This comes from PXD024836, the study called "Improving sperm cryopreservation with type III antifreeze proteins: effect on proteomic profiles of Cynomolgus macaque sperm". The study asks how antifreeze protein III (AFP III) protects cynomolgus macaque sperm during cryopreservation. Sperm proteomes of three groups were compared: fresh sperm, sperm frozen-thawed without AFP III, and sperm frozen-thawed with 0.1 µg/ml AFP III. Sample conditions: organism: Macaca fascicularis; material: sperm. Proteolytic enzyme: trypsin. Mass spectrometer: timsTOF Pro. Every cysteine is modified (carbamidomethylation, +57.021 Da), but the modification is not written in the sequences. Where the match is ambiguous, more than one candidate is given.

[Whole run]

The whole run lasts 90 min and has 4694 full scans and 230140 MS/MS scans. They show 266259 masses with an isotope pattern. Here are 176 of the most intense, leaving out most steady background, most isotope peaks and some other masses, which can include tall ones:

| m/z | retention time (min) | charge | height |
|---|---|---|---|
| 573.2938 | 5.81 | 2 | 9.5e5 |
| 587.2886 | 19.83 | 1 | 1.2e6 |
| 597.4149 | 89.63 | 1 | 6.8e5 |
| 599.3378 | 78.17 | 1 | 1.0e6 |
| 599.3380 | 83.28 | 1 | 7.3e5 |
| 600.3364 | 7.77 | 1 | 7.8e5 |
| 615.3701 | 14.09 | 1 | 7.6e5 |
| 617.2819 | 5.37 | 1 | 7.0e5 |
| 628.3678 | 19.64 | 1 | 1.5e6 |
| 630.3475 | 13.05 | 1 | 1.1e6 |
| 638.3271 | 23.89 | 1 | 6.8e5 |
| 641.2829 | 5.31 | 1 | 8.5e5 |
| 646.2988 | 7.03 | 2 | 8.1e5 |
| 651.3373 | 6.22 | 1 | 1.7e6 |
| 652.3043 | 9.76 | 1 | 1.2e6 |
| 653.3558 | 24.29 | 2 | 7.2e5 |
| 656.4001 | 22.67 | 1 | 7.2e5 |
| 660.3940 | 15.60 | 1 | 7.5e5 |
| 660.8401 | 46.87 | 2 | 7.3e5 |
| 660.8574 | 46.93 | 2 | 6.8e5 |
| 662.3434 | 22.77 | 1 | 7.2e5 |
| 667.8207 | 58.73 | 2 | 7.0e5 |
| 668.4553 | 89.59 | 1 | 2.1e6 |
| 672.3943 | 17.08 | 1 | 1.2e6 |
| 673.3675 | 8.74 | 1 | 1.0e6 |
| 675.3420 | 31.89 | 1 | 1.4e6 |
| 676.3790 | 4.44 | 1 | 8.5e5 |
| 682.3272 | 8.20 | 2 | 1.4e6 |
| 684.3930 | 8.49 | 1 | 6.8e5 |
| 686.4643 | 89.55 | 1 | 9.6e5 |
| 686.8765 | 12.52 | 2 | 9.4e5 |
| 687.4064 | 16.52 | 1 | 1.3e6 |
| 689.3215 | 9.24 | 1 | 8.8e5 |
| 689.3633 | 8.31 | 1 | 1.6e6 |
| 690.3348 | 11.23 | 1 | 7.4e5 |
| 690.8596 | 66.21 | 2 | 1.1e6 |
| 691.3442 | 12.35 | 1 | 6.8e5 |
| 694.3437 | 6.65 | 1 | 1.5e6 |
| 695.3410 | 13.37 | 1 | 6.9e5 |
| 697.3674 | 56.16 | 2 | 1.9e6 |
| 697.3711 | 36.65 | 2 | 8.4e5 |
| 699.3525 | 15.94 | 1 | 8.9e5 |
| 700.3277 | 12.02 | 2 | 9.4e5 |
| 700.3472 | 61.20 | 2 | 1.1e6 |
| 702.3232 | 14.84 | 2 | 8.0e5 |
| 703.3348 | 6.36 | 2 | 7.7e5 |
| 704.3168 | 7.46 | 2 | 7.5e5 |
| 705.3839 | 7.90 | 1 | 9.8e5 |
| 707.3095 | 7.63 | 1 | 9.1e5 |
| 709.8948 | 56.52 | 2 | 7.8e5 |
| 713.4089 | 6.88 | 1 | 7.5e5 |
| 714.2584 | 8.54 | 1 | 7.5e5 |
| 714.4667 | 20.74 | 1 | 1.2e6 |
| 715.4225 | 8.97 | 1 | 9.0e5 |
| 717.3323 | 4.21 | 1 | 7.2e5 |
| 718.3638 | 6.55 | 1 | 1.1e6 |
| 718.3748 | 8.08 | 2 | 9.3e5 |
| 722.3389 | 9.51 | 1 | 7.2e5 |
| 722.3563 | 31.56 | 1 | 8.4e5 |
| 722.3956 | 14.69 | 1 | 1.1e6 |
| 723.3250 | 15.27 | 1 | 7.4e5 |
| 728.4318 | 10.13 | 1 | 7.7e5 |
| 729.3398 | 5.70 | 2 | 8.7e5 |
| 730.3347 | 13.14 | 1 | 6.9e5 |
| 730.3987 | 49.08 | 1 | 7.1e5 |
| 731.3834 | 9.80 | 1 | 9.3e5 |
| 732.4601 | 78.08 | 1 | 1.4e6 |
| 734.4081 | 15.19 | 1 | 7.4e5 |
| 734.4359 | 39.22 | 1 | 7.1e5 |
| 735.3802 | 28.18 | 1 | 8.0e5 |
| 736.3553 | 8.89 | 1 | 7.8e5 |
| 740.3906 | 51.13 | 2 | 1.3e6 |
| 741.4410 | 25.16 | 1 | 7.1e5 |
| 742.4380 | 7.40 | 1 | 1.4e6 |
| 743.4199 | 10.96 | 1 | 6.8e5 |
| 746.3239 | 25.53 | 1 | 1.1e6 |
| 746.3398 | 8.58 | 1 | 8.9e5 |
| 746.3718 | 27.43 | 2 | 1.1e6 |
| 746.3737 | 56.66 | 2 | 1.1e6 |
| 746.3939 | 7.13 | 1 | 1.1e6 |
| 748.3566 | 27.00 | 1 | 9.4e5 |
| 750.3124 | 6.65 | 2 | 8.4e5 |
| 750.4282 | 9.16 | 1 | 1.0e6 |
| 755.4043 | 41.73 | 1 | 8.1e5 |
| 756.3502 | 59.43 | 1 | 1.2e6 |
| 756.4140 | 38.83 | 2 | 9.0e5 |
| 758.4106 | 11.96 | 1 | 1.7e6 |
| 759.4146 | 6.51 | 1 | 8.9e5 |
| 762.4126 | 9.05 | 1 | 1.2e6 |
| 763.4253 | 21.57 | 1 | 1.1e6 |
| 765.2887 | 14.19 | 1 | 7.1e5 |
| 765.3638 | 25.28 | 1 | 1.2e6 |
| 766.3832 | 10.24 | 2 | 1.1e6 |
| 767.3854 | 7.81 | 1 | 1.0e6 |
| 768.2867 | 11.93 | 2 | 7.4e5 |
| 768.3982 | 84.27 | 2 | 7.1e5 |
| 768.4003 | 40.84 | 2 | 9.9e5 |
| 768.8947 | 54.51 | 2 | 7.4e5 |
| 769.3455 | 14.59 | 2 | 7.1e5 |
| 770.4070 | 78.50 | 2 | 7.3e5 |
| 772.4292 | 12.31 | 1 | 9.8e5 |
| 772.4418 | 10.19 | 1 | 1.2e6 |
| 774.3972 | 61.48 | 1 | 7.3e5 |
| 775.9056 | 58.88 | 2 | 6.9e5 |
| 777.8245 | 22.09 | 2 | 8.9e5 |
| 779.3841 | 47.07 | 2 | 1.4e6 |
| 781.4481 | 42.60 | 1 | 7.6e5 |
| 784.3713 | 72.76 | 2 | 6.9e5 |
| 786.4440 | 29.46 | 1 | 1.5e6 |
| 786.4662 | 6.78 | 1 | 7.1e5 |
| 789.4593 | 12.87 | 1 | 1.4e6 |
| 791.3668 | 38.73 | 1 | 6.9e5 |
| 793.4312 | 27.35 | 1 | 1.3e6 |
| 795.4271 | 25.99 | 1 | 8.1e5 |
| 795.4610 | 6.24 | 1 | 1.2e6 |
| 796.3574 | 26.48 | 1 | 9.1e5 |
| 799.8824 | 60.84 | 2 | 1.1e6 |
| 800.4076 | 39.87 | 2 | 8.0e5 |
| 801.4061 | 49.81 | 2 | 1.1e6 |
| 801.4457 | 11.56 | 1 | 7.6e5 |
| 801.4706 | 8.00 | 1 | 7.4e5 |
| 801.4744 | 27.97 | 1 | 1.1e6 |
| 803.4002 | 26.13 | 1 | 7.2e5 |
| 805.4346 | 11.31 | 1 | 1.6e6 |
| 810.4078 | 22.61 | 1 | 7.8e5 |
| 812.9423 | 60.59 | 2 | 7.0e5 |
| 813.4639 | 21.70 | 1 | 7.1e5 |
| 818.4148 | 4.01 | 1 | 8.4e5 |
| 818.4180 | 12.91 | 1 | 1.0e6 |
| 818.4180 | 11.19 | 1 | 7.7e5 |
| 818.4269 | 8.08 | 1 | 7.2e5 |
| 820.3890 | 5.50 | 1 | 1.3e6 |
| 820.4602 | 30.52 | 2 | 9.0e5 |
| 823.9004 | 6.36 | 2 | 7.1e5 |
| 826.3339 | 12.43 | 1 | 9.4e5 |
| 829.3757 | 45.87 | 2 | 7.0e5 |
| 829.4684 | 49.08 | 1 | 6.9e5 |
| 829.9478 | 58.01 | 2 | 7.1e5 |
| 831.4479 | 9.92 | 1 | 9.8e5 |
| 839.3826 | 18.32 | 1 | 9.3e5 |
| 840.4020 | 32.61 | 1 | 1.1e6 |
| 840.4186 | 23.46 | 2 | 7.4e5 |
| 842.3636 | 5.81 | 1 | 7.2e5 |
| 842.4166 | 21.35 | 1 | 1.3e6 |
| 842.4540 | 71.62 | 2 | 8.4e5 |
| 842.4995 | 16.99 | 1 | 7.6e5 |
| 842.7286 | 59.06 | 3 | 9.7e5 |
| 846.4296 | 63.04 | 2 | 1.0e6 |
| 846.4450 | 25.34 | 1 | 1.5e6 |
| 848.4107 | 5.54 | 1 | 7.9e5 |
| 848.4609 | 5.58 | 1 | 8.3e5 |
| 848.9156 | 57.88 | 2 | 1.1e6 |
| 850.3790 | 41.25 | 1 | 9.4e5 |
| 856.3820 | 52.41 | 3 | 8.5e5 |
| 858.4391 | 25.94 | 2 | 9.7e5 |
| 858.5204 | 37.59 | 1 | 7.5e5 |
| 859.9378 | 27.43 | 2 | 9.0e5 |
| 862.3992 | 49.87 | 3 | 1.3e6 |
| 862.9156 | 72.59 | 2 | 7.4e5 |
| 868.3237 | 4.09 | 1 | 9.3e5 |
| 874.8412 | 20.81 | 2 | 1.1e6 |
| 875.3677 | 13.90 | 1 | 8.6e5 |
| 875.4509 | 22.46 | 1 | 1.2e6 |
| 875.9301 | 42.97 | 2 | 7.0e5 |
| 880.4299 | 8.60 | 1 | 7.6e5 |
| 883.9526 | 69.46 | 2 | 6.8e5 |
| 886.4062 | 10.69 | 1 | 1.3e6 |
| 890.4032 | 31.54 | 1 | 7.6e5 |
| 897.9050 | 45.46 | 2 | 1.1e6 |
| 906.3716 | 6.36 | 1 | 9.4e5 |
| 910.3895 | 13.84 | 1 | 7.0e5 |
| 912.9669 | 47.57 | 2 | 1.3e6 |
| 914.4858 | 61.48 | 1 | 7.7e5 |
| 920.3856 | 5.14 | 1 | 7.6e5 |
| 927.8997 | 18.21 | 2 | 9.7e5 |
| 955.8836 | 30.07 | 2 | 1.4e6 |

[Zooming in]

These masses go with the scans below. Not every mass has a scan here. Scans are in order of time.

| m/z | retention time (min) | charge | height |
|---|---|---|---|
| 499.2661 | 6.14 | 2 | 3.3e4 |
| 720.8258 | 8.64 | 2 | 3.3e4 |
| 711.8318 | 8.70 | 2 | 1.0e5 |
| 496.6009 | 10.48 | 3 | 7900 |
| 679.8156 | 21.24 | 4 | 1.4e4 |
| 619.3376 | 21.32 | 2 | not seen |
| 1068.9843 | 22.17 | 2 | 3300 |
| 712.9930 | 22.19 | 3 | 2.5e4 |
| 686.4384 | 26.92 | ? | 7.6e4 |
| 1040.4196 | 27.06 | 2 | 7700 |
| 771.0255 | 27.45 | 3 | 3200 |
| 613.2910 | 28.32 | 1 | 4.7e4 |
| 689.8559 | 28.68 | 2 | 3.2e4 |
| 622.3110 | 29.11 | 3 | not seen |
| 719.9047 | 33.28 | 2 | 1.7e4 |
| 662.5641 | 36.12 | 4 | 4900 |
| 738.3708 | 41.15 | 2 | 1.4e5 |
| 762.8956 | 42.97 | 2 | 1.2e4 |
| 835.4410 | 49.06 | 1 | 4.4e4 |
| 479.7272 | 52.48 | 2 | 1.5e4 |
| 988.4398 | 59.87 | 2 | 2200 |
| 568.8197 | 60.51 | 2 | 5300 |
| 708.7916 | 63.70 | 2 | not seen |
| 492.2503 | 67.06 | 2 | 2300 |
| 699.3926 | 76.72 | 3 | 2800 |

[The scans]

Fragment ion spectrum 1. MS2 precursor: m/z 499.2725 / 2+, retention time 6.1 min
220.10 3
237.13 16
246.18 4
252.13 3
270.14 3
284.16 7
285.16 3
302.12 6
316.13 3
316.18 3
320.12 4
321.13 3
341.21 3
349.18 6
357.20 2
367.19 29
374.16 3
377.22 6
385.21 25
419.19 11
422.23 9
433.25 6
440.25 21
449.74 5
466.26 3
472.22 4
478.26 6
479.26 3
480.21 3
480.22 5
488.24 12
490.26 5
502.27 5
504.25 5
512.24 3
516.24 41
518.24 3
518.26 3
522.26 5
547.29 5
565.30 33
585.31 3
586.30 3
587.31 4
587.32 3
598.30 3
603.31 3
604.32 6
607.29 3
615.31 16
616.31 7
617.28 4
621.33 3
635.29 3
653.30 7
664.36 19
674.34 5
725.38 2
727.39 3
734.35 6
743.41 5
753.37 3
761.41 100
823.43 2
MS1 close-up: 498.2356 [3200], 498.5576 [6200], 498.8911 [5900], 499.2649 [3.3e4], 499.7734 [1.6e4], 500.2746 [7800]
Marked peaks: 246.18 = y(2) +VK, 377.22 = y(3) +M, 478.26 = y(4) +T, 565.30 = y(5) +S, 664.36 = y(6) +V, 761.41 = y(7) +P, 449.74 = y(8)++ +H, 237.13 = b(2) +VH, 433.25 = b(4) +PV, 621.33 = b(6) +ST, 547.29 = y(5)-H2O, 743.41 = y(7)-H2O, 316.18 = b(3)-H2O, 502.27 = b(5)-H2O, 603.31 = b(6)-H2O, 734.35 = b(7)-H2O, 490.26 = precursor-H2O++, 284.16 = int. PVS, 302.12 = int. STM-H2O, 320.12 = int. STM, 385.21 = int. PVST, 419.19 = int. VSTM, 516.24 = int. PVSTM, 615.31 = int. PVSTMV
Candidate: VHPVSTMVK
ID confidence: very high, 99%

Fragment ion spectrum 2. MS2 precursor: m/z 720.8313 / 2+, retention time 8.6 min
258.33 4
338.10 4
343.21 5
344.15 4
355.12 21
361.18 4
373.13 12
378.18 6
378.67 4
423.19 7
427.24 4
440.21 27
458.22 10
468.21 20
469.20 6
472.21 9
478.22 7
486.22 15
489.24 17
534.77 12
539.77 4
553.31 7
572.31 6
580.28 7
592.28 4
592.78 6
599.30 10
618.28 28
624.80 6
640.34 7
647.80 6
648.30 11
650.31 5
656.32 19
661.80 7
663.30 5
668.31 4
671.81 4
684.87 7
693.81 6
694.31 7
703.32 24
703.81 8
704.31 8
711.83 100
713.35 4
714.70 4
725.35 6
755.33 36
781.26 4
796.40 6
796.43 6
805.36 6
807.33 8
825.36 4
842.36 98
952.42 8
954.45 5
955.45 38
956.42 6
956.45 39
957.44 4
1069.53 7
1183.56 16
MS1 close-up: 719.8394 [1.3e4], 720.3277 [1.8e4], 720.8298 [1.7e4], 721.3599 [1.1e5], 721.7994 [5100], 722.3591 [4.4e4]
Marked peaks: 361.18 = y(3) +EGR, 489.24 = y(4) +Q, 618.28 = y(5) +E, 755.33 = y(6) +H, 378.18 = y(6)++, 842.36 = y(7) +S, 955.45 = y(8) +L, 478.22 = y(8)++, 534.77 = y(9)++ +L, 1183.56 = y(10) +D, 592.28 = y(10)++, 656.32 = y(11)++ +Q, 373.13 = b(3) +EQD, 486.22 = b(4) +L, 599.30 = b(5) +L, 952.42 = b(8) +SHE, 344.15 = y(3)-NH3, 472.21 = y(4)-NH3, 647.80 = y(11)-NH3++, 355.12 = b(3)-H2O, 468.21 = b(4)-H2O, 668.31 = b(6)-H2O, 805.36 = b(7)-H2O, 711.83 = precursor-H2O++, 592.78 = y(10)++ 13C, 956.45 = y(8) 13C
Candidate: EQDLLSHEQEGR
ID confidence: very high, 99%

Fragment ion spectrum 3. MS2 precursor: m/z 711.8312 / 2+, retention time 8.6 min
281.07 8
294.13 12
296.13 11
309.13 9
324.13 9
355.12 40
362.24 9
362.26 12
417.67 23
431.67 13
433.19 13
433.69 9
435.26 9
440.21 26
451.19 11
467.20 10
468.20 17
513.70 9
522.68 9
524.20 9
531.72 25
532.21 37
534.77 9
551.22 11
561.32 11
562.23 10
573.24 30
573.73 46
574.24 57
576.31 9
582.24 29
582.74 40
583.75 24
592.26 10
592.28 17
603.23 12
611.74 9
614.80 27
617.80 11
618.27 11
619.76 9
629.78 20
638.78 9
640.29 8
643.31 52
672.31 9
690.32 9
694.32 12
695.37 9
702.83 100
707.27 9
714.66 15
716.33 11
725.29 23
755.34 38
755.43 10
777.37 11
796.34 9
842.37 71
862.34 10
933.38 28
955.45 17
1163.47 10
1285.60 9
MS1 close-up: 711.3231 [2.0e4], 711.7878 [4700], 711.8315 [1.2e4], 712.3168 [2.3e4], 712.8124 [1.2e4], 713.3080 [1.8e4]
Marked peaks: 618.27 = y(5), 755.34 = y(6) +H, 842.37 = y(7) +S, 955.45 = y(8) +L, 534.77 = y(9)++ +L, 592.28 = y(10)++ +D, 355.12 = b(3) +(pyro)-EQD, 468.20 = b(4) +L, 440.21 = a(4), 702.83 = precursor-H2O++
Candidate: (pyro)-EQDLLSHEQEGR
ID confidence: very low, 35%

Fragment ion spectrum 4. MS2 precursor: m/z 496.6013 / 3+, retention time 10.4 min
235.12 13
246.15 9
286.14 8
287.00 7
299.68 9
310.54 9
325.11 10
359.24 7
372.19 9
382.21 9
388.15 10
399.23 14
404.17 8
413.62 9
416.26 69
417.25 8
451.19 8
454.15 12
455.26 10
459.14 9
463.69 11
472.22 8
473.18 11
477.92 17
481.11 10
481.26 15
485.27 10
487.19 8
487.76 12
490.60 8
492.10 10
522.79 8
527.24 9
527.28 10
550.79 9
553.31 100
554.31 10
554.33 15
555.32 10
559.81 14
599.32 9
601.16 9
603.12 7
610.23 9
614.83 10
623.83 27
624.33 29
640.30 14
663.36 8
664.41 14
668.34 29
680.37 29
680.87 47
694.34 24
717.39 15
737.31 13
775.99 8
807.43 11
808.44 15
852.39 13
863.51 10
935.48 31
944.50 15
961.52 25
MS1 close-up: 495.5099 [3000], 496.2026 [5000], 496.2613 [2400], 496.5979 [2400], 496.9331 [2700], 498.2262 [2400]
Marked peaks: 246.15 = y(2) +AR, 359.24 = y(3) +L, 416.26 = y(4) +G, 553.31 = y(5) +H, 668.34 = y(6) +D, 961.52 = y(9) +PPV, 481.26 = y(9)++, 623.83 = y(11)++ +ER, 680.37 = y(12)++ +L, 527.28 = b(5), 935.48 = b(9), 399.23 = y(4)-NH3, 944.50 = y(9)-NH3, 550.79 = y(10)-NH3++, 614.83 = y(11)-H2O++, 490.60 = precursor-H2O+++, 624.33 = y(11)++ 13C, 680.87 = y(12)++ 13C
Candidate: GALERPPVDHGLAR
ID confidence: very high, 99%

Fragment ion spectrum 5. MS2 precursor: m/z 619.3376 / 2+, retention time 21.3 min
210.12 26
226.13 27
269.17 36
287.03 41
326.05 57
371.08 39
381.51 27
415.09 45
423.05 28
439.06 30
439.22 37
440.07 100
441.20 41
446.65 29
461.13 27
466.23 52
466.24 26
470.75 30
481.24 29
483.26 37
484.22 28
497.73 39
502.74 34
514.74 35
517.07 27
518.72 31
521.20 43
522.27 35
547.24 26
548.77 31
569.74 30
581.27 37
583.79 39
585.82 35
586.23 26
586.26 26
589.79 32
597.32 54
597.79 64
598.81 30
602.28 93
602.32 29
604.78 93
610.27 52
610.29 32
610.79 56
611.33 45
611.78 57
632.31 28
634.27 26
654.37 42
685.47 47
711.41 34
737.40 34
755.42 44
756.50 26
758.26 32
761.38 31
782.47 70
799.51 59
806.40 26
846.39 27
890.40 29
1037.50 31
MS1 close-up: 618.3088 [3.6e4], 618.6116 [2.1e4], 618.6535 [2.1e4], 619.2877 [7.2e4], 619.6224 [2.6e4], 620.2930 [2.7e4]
Marked peaks: 226.13 = b(2) +RS(-h2o), 654.37 = b(6), 755.42 = b(7) +T, 466.24 = y(5)-NH3, 737.40 = b(7)-H2O, 269.17 = a(3)
Candidate: RS(-h2o)APFLTPGPGR
ID confidence: very low, 35%

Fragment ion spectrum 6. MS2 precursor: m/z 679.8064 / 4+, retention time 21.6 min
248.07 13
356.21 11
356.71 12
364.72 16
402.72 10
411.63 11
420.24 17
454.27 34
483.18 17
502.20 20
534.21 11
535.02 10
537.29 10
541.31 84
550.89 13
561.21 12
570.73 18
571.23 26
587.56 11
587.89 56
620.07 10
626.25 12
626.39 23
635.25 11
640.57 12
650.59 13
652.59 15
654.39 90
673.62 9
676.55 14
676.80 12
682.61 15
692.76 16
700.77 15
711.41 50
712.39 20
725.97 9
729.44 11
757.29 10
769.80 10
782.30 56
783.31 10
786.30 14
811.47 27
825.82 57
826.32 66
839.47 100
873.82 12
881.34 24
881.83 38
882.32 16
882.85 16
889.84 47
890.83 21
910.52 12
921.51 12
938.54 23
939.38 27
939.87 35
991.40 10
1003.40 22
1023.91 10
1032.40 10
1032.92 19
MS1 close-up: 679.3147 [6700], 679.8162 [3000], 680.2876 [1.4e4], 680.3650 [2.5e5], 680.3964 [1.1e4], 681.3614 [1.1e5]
Marked peaks: 1003.40 = y(8), 502.20 = y(8)++, 570.73 = y(9)++ +H, 635.25 = y(10)++ +E, 700.77 = y(11)++ +M, 782.30 = y(12)++ +Y, 825.82 = y(13)++ +S, 550.89 = y(13)+++, 889.84 = y(14)++ +Q, 939.38 = y(15)++ +V, 725.97 = y(18)+++ +IGQ, 454.27 = b(4), 541.31 = b(5) +S, 654.39 = b(6) +I, 711.41 = b(7) +G, 356.21 = b(7)++, 839.47 = b(8) +Q, 420.24 = b(8)++, 938.54 = b(9) +V, 626.25 = y(10)-H2O++, 881.34 = y(14)-NH3++, 921.51 = b(9)-NH3, 626.39 = a(6), 811.47 = a(8), 561.21 = int. YMEH, 826.32 = y(13)++ 13C
Candidate: RPISSIGQVQSYMEHHCNNSTDR
ID confidence: very high, 99%

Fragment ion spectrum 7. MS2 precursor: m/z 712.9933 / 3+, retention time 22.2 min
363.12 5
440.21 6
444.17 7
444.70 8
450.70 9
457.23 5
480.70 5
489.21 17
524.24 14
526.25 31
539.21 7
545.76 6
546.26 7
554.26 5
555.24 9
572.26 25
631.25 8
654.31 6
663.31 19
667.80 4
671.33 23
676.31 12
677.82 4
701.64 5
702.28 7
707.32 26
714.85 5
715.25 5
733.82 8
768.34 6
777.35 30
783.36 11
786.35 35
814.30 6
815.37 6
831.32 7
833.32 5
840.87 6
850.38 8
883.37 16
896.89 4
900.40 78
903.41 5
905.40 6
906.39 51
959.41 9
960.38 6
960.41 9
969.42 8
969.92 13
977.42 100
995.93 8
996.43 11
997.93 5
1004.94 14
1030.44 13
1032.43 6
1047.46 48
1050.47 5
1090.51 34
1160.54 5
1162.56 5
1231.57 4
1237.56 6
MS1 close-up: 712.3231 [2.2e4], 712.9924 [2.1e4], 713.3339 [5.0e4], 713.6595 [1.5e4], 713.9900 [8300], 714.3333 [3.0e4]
Marked peaks: 526.25 = y(4), 663.31 = y(5) +H, 777.35 = y(6) +N, 906.39 = y(7) +E, 977.42 = y(8) +A, 489.21 = y(8)++, 1090.51 = y(9) +L, 545.76 = y(9)++, 1237.56 = y(10) +F, 676.31 = y(11)++ +N, 733.82 = y(12)++ +D, 783.36 = y(13)++ +V, 840.87 = y(14)++ +D, 969.42 = y(16)++ +EQ, 1004.94 = y(17)++ +A, 457.23 = b(4), 572.26 = b(5) +D, 671.33 = b(6) +V, 786.35 = b(7) +D, 900.40 = b(8) +N, 450.70 = b(8)++, 1047.46 = b(9) +F, 524.24 = b(9)++, 1160.54 = b(10) +L, 1231.57 = b(11) +A, 995.93 = b(17)++, 959.41 = y(8)-H2O, 960.38 = y(8)-NH3, 480.70 = y(8)-NH3++, 667.80 = y(11)-NH3++, 960.41 = y(16)-H2O++, 996.43 = y(17)-NH3++, 440.21 = b(4)-NH3, 554.26 = b(5)-H2O, 555.24 = b(5)-NH3, 768.34 = b(7)-H2O, 883.37 = b(8)-NH3, 1030.44 = b(9)-NH3, 707.32 = precursor-NH3+++, 444.17 = int. AEQD, 546.26 = y(9)++ 13C, 969.92 = y(16)++ 13C
Candidate: KAEQDVDNFLAENHSYEK
ID confidence: very high, 99%

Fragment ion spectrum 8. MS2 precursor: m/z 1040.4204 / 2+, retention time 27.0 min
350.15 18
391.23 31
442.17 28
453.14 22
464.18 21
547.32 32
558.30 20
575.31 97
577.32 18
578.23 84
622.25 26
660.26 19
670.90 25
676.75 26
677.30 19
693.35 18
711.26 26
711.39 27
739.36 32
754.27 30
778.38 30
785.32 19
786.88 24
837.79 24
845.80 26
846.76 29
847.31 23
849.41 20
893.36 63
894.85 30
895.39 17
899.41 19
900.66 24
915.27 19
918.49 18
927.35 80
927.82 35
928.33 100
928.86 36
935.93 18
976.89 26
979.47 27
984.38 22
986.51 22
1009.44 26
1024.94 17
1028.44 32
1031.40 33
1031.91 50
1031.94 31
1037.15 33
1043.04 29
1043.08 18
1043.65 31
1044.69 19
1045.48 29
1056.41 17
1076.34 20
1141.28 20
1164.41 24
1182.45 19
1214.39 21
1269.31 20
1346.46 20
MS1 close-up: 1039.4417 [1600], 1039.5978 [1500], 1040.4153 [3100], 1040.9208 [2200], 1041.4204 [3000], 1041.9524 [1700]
Marked peaks: 464.18 = y(3) +CER, 578.23 = y(4) +N, 677.30 = y(5) +V, 893.36 = y(7) +DT, 1182.45 = y(9) +EC, 845.80 = y(13)++, 927.35 = y(14)++ +Y, 575.31 = b(5), 660.26 = y(5)-NH3, 1164.41 = y(9)-H2O, 1009.44 = b(8)-H2O, 547.32 = a(5), 1031.40 = precursor-H2O++, 1031.91 = precursor-NH3++, 453.14 = int. YCE
Candidate: LIYGQYCECDTVNCER
ID confidence: high, 90%

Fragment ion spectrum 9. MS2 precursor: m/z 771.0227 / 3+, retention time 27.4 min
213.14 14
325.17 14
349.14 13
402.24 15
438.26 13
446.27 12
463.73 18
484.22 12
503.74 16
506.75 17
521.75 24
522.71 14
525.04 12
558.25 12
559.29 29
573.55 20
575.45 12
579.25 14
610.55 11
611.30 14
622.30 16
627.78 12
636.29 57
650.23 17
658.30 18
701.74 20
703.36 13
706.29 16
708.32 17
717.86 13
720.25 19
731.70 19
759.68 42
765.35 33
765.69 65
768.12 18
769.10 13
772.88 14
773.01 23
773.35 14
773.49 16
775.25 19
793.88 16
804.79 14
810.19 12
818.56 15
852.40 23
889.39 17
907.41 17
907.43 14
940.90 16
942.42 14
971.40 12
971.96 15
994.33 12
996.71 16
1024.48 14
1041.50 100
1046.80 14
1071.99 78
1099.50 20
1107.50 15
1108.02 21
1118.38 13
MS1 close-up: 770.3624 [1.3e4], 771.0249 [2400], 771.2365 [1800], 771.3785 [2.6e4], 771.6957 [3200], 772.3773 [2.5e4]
Marked peaks: 559.29 = y(4), 1041.50 = y(8), 907.43 = y(14)++, 1071.99 = y(17)++ +SNQ, 1107.50 = y(18)++ +A, 611.30 = b(6), 579.25 = b(10)++, 463.73 = y(7)-H2O++, 1024.48 = y(8)-NH3, 708.32 = b(7)-H2O, 765.35 = precursor-NH3+++
Candidate: PASNQLDRDCLPEQQQQQR
ID confidence: moderate, 70%

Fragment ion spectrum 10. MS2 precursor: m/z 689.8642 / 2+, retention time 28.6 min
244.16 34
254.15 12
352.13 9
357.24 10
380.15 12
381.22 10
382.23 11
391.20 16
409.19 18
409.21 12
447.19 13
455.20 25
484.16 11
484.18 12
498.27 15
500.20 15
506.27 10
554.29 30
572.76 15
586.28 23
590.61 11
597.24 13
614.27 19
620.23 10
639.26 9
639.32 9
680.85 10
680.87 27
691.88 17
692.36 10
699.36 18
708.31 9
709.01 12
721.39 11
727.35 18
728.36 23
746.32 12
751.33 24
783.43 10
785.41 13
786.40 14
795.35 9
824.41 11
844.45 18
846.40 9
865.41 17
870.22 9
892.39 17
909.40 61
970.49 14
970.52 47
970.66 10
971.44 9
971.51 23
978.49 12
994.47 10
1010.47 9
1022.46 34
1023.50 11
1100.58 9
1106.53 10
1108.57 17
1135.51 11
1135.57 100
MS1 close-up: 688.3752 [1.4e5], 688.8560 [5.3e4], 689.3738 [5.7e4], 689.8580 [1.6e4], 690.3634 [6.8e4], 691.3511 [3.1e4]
Marked peaks: 244.16 = y(2) +PK, 357.24 = y(3) +I, 970.52 = y(9), 554.29 = y(10)++ +H, 409.21 = b(4), 506.27 = b(5) +P, 708.31 = b(7) +DS, 795.35 = b(8) +S, 909.40 = b(9) +N, 455.20 = b(9)++, 1022.46 = b(10) +L, 1135.57 = b(11) +I, 254.15 = b(3)-H2O, 391.20 = b(4)-H2O, 892.39 = b(9)-NH3, 381.22 = a(4), 680.87 = precursor-H2O++
Candidate: ATVHPDSSNLIPK
ID confidence: very high, 99%

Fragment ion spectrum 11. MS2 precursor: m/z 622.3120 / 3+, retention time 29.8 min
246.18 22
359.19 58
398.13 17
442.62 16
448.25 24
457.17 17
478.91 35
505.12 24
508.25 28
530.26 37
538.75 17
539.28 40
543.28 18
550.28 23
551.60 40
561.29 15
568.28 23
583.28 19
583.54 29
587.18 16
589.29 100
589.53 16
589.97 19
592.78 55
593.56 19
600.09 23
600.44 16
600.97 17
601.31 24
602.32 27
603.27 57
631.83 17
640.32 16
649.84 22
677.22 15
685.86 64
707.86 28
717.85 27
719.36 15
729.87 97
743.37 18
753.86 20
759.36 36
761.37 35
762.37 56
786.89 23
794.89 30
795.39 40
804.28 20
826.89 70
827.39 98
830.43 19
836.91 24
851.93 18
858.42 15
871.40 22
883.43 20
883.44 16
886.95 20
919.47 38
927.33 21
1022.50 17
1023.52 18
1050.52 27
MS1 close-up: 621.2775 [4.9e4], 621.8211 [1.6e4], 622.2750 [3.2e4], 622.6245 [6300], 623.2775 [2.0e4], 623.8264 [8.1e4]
Marked peaks: 359.19 = y(3) +PDK, 603.27 = y(5) +PM(ox), 759.36 = y(7) +GV, 592.78 = y(11)++, 717.85 = y(13)++ +HL, 761.37 = y(14)++ +S, 826.89 = y(15)++ +M, 551.60 = y(15)+++, 883.43 = y(16)++ +L, 568.28 = b(5), 631.83 = b(12)++, 539.28 = y(5)-CH4SO, 640.32 = y(12)-H2O++, 685.86 = y(13)-CH4SO++, 794.89 = y(15)-CH4SO++, 550.28 = b(5)-H2O, 457.17 = int. PM(ox)PD, 795.39 = y(15)-CH4SO++ 13C, 827.39 = y(15)++ 13C
Candidate: VLMSHLGRPDGVPM(ox)PDK
ID confidence: very high, 99%

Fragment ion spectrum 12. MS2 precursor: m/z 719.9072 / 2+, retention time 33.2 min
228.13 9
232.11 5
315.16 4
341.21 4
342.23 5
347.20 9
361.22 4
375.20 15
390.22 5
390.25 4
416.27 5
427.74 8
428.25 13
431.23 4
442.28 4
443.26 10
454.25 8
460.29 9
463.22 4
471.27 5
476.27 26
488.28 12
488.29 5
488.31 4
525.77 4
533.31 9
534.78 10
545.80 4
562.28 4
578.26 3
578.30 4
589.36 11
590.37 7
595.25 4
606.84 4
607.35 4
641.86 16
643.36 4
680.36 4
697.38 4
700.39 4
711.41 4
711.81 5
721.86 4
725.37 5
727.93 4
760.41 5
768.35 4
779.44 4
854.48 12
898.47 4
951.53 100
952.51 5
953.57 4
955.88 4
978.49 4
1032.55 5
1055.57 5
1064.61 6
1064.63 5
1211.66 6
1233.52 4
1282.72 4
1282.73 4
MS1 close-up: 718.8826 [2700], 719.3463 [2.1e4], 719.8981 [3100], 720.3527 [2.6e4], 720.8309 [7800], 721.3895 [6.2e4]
Marked peaks: 488.31 = y(4), 589.36 = y(5) +T, 854.48 = y(7) +HQ, 427.74 = y(7)++, 951.53 = y(8) +P, 476.27 = y(8)++, 1064.63 = y(9) +L, 1211.66 = y(10) +F, 1282.73 = y(11) +A, 641.86 = y(11)++, 228.13 = b(3) +GVA, 375.20 = b(4) +F, 488.29 = b(5) +L, 700.39 = y(6)-NH3, 1032.55 = b(10)-H2O, 460.29 = a(5), 711.41 = precursor-NH3++
Candidate: GVAFLPHQTVTIR
ID confidence: very high, 99%

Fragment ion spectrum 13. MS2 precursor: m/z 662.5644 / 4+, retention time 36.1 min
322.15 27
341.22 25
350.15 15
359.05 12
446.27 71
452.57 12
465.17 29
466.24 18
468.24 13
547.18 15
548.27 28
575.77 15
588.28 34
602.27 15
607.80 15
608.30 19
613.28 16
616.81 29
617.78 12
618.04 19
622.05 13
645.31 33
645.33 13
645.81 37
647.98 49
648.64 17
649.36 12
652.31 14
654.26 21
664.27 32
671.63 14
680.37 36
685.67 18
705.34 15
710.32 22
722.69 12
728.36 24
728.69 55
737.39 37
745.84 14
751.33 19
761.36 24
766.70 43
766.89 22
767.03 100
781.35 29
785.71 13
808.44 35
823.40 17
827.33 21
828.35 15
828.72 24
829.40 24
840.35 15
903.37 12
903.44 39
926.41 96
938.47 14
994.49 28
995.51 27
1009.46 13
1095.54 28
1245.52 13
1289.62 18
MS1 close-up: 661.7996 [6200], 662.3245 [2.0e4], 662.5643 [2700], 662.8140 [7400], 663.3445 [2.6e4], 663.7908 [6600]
Marked peaks: 446.27 = y(4), 680.37 = y(6) +PH, 737.39 = y(7) +G, 808.44 = y(8) +A, 994.49 = y(10) +GE, 1095.54 = y(11) +T, 548.27 = y(11)++, 616.81 = y(12)++ +H, 1289.62 = y(13) +G, 645.33 = y(13)++, 468.24 = y(14)+++ +L, 647.98 = y(18)+++, 685.67 = y(19)+++ +L, 728.36 = y(21)+++ +AG, 766.70 = y(22)+++ +D, 828.72 = y(23)+++ +W, 350.15 = b(2) +YW, 465.17 = b(3) +D, 1245.52 = b(10), 607.80 = y(12)-H2O++, 608.30 = y(12)-NH3++, 322.15 = a(2), 728.69 = y(21)+++ 13C, 767.03 = y(22)+++ 13C
Candidate: YWDAGLHCLELGHTGEAGPHATVR
ID confidence: very high, 99%

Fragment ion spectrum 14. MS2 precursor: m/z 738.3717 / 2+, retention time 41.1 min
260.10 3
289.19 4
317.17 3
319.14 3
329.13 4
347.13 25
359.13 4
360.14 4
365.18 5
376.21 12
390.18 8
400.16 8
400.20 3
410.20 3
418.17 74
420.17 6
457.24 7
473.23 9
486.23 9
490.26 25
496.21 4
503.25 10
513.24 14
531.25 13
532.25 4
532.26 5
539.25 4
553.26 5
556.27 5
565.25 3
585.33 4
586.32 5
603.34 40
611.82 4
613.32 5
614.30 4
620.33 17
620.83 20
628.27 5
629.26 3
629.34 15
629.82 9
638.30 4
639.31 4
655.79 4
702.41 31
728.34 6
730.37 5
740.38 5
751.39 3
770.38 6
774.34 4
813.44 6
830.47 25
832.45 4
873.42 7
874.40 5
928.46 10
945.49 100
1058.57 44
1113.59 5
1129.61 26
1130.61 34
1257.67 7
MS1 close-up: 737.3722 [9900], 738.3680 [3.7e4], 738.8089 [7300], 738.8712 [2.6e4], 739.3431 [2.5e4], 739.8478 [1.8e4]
Marked peaks: nothing assigned
Candidate: unassigned

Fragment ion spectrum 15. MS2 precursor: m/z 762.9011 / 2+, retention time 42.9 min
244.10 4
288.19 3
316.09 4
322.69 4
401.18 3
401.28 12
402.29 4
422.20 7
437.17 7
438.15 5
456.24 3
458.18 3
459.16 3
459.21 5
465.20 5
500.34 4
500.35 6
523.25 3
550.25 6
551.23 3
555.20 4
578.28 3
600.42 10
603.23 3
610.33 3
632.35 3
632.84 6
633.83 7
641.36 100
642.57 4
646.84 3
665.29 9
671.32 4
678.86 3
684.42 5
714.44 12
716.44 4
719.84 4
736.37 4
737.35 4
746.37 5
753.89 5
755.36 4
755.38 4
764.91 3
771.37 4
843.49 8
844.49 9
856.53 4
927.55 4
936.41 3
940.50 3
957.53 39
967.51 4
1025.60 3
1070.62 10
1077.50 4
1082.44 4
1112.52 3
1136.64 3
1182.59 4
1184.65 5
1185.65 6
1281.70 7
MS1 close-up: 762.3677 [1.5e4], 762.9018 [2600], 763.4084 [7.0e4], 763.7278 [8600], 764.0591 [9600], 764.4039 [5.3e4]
Marked peaks: 401.28 = y(3) +LIR, 500.35 = y(4) +V, 714.44 = y(6) +DV, 843.49 = y(7) +E, 957.53 = y(8) +N, 1070.62 = y(9) +L, 1184.65 = y(10) +N, 1281.70 = y(11) +P, 641.36 = y(11)++, 940.50 = y(8)-NH3, 632.35 = y(11)-H2O++, 632.84 = y(11)-NH3++, 437.17 = b(4)-H2O, 438.15 = b(4)-NH3, 550.25 = b(5)-H2O, 665.29 = b(6)-NH3, 753.89 = precursor-H2O++, 844.49 = y(7) 13C, 1185.65 = y(10) 13C
Candidate: ENPNLNEDVVLIR
ID confidence: very high, 99%

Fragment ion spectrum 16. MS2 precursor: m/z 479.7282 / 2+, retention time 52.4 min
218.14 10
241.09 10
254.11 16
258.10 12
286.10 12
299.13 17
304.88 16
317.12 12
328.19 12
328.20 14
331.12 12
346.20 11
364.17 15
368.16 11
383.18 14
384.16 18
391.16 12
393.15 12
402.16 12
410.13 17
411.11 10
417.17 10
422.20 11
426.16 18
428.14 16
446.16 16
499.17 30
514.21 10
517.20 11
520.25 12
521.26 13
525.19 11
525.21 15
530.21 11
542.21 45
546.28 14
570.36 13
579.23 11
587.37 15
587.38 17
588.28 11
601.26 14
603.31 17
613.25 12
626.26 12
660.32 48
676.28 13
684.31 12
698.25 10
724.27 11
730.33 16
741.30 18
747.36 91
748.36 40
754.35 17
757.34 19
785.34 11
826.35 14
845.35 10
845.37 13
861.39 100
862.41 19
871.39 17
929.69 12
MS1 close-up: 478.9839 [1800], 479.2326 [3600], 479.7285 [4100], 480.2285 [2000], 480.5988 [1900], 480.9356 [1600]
Marked peaks: 218.14 = y(2) +AK, 346.20 = y(3) +Q, 546.28 = y(5) +EA, 603.31 = y(6) +G, 660.32 = y(7) +G, 747.36 = y(8) +S, 861.39 = y(9) +N, 299.13 = b(3) +PNS, 542.21 = b(6) +GGE, 613.25 = b(7) +A, 741.30 = b(8) +Q, 328.19 = y(3)-H2O, 730.33 = y(8)-NH3, 422.20 = y(9)-H2O++, 525.19 = b(6)-NH3, 724.27 = b(8)-NH3, 258.10 = int. GEA, 331.12 = int. SGGE
Candidate: PNSGGEAQAK
ID confidence: very high, 99%

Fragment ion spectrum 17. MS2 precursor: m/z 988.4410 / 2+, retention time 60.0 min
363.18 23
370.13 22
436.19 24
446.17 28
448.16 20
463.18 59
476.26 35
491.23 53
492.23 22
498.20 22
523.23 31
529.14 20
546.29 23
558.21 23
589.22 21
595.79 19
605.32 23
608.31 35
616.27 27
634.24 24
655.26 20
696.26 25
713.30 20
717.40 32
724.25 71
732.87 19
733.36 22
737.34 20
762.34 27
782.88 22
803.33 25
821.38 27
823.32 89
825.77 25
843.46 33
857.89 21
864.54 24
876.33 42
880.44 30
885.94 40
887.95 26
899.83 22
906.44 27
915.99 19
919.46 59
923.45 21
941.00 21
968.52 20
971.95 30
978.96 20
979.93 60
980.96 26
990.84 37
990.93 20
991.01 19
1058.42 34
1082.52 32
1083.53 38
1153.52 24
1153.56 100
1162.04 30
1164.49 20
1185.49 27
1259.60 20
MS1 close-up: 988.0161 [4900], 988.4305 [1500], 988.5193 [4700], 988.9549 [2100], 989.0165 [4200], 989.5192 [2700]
Marked peaks: 363.18 = y(3) +MGR, 491.23 = y(4) +Q, 717.40 = y(6) +LI, 919.46 = y(8) +SD, 1082.52 = y(9) +Y, 1153.56 = y(10) +A, 463.18 = b(4), 724.25 = b(6) +TC, 823.32 = b(7) +V, 876.33 = b(8)-H2O, 696.26 = a(6), 979.93 = precursor-NH3++, 1083.53 = y(9) 13C
Candidate: FDEATCVAYSDLIQMGR
ID confidence: very high, 99%

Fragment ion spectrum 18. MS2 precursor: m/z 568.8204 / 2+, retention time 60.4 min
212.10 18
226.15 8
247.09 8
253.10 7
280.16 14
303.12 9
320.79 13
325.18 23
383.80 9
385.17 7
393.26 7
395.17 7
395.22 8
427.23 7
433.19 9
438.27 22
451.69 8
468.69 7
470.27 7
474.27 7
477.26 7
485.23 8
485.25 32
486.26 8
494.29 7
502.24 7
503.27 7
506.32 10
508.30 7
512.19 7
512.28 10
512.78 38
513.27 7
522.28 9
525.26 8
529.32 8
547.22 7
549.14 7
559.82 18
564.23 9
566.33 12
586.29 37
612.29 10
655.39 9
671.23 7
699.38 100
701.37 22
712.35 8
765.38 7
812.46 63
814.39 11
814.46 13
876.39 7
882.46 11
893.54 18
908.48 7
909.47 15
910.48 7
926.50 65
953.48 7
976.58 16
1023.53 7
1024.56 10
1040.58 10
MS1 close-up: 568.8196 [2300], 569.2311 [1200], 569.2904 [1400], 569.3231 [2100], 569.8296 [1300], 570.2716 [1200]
Marked peaks: 485.25 = y(3) +FYR, 586.29 = y(4) +T, 699.38 = y(5) +L, 812.46 = y(6) +L, 926.50 = y(7) +N, 512.28 = y(8)++ +P, 325.18 = b(3) +LPN, 438.27 = b(4) +L, 908.48 = y(7)-H2O, 909.47 = y(7)-NH3, 503.27 = y(8)-H2O++, 559.82 = precursor-H2O++, 212.10 = int. PN, 525.26 = int. LTFY
Candidate: LPNLLTFYR
ID confidence: very high, 99%

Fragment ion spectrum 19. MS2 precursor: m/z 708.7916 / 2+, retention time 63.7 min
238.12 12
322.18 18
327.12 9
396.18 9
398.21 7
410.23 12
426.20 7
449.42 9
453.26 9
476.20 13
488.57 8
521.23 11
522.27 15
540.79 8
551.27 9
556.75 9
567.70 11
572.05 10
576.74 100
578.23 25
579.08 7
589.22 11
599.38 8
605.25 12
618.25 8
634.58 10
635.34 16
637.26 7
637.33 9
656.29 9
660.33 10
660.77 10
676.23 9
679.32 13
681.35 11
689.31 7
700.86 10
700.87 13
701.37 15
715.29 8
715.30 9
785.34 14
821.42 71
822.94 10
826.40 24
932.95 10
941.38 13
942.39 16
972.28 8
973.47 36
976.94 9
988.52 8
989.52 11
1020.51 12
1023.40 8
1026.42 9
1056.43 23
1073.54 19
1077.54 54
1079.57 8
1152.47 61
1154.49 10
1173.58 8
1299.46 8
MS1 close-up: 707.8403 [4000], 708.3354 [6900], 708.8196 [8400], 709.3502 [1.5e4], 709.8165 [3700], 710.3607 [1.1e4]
Marked peaks: 551.27 = y(4), 941.38 = y(7) +ECT, 1152.47 = y(9) +PN, 576.74 = y(9)++, 476.20 = b(4), 605.25 = b(5) +E, 715.30 = int. PNECTL
Candidate: TYPNECTLCMK
ID confidence: low, 60%

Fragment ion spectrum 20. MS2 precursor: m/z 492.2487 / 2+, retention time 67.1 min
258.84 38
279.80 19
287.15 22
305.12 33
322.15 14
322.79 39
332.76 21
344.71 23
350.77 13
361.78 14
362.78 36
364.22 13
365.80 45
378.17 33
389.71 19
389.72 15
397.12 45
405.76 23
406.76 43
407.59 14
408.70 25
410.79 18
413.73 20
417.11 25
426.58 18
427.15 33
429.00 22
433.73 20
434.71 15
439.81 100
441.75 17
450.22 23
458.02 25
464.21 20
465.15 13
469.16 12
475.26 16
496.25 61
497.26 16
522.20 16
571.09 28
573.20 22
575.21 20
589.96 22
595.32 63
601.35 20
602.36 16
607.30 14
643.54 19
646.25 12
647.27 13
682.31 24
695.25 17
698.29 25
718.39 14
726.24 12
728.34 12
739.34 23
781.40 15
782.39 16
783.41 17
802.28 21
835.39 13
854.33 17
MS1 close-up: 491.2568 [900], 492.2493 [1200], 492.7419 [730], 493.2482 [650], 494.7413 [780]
Marked peaks: 496.25 = y(3) +WYK, 595.32 = y(4) +V, 781.40 = y(5) +W
Candidate: TTWVWYK
ID confidence: low, 55%

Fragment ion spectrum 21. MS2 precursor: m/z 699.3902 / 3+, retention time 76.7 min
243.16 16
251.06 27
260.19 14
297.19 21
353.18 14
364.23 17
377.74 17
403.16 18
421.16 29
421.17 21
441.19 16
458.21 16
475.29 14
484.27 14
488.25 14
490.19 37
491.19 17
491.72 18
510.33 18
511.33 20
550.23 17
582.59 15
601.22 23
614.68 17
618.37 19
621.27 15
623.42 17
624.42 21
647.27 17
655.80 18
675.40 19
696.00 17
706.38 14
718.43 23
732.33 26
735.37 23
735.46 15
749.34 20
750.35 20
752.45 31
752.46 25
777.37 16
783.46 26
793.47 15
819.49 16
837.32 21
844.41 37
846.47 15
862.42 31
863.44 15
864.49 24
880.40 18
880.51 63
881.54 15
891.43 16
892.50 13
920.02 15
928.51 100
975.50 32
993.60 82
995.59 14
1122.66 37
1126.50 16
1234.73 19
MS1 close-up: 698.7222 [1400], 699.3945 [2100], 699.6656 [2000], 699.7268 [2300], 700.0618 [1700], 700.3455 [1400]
Marked peaks: 260.19 = y(2) +LK, 510.33 = y(4) +LH, 623.42 = y(5) +L, 752.46 = y(6) +E, 880.51 = y(7) +Q, 993.60 = y(8) +L, 1234.73 = y(10) +LQ, 846.47 = y(14)++, 749.34 = b(6), 862.42 = b(7) +I, 975.50 = b(8) +L, 732.33 = b(6)-NH3, 844.41 = b(7)-H2O, 364.23 = int. LLH, 403.16 = int. YQE-H2O, 421.17 = int. YQE, 484.27 = int. LQEL
Candidate: IQYQESILQLQELLHLK
ID confidence: high, 90%

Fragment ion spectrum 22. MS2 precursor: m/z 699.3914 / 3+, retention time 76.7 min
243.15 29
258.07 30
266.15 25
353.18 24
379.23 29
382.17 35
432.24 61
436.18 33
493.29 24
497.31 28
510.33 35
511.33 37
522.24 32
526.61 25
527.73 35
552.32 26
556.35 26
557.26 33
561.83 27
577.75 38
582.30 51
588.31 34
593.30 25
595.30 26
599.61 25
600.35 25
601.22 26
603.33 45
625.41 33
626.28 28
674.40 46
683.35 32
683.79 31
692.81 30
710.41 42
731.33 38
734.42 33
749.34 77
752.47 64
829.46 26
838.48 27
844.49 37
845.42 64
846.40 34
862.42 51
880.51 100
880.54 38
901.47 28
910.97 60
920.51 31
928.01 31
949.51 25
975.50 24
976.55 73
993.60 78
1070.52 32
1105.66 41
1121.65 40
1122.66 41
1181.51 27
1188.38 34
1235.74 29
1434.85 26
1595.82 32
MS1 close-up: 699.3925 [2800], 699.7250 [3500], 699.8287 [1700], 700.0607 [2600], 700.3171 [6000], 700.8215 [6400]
Same precursor as scan 21 and at about the same time. Recurring here: that scan's b(6), b(7), b(8), y(4), y(6), y(7) and y(8).
Marked peaks: 510.33 = y(4), 752.47 = y(6) +EL, 880.51 = y(7) +Q, 993.60 = y(8) +L, 497.31 = y(8)++, 1121.65 = y(9) +Q, 1434.85 = y(12) +SIL, 928.01 = y(15)++ +YQE, 749.34 = b(6), 862.42 = b(7) +I, 975.50 = b(8) +L, 432.24 = y(7)-NH3++, 976.55 = y(8)-NH3, 552.32 = y(9)-H2O++, 731.33 = b(6)-H2O, 1122.66 = y(9) 13C
Candidate: IQYQESILQLQELLHLK
ID confidence: very high, 99%

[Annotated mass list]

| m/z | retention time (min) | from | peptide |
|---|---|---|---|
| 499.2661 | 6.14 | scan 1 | VHPVSTMVK |
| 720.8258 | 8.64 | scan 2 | EQDLLSHEQEGR |
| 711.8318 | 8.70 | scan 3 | (pyro)-EQDLLSHEQEGR (only a guess) |
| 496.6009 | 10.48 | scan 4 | GALERPPVDHGLAR |
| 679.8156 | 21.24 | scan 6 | RPISSIGQVQSYMEHHCNNSTDR |
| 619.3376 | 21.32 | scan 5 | RS(-h2o)APFLTPGPGR (only a guess) |
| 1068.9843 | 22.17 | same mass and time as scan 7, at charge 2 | KAEQDVDNFLAENHSYEK |
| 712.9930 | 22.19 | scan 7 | KAEQDVDNFLAENHSYEK |
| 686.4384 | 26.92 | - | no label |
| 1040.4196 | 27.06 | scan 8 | LIYGQYCECDTVNCER |
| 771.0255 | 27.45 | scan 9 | PASNQLDRDCLPEQQQQQR (uncertain) |
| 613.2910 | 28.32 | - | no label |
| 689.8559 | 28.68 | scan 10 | ATVHPDSSNLIPK |
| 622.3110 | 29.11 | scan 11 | VLMSHLGRPDGVPM(ox)PDK |
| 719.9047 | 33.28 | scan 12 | GVAFLPHQTVTIR |
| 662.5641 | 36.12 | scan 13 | YWDAGLHCLELGHTGEAGPHATVR |
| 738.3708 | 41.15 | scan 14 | no label |
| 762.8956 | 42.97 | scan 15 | ENPNLNEDVVLIR |
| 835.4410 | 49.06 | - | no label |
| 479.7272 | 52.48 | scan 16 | PNSGGEAQAK |
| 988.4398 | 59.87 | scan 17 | FDEATCVAYSDLIQMGR |
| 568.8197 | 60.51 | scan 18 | LPNLLTFYR |
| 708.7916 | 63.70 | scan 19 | TYPNECTLCMK (uncertain) |
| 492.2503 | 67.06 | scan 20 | TTWVWYK (uncertain) |
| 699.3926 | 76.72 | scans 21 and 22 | IQYQESILQLQELLHLK |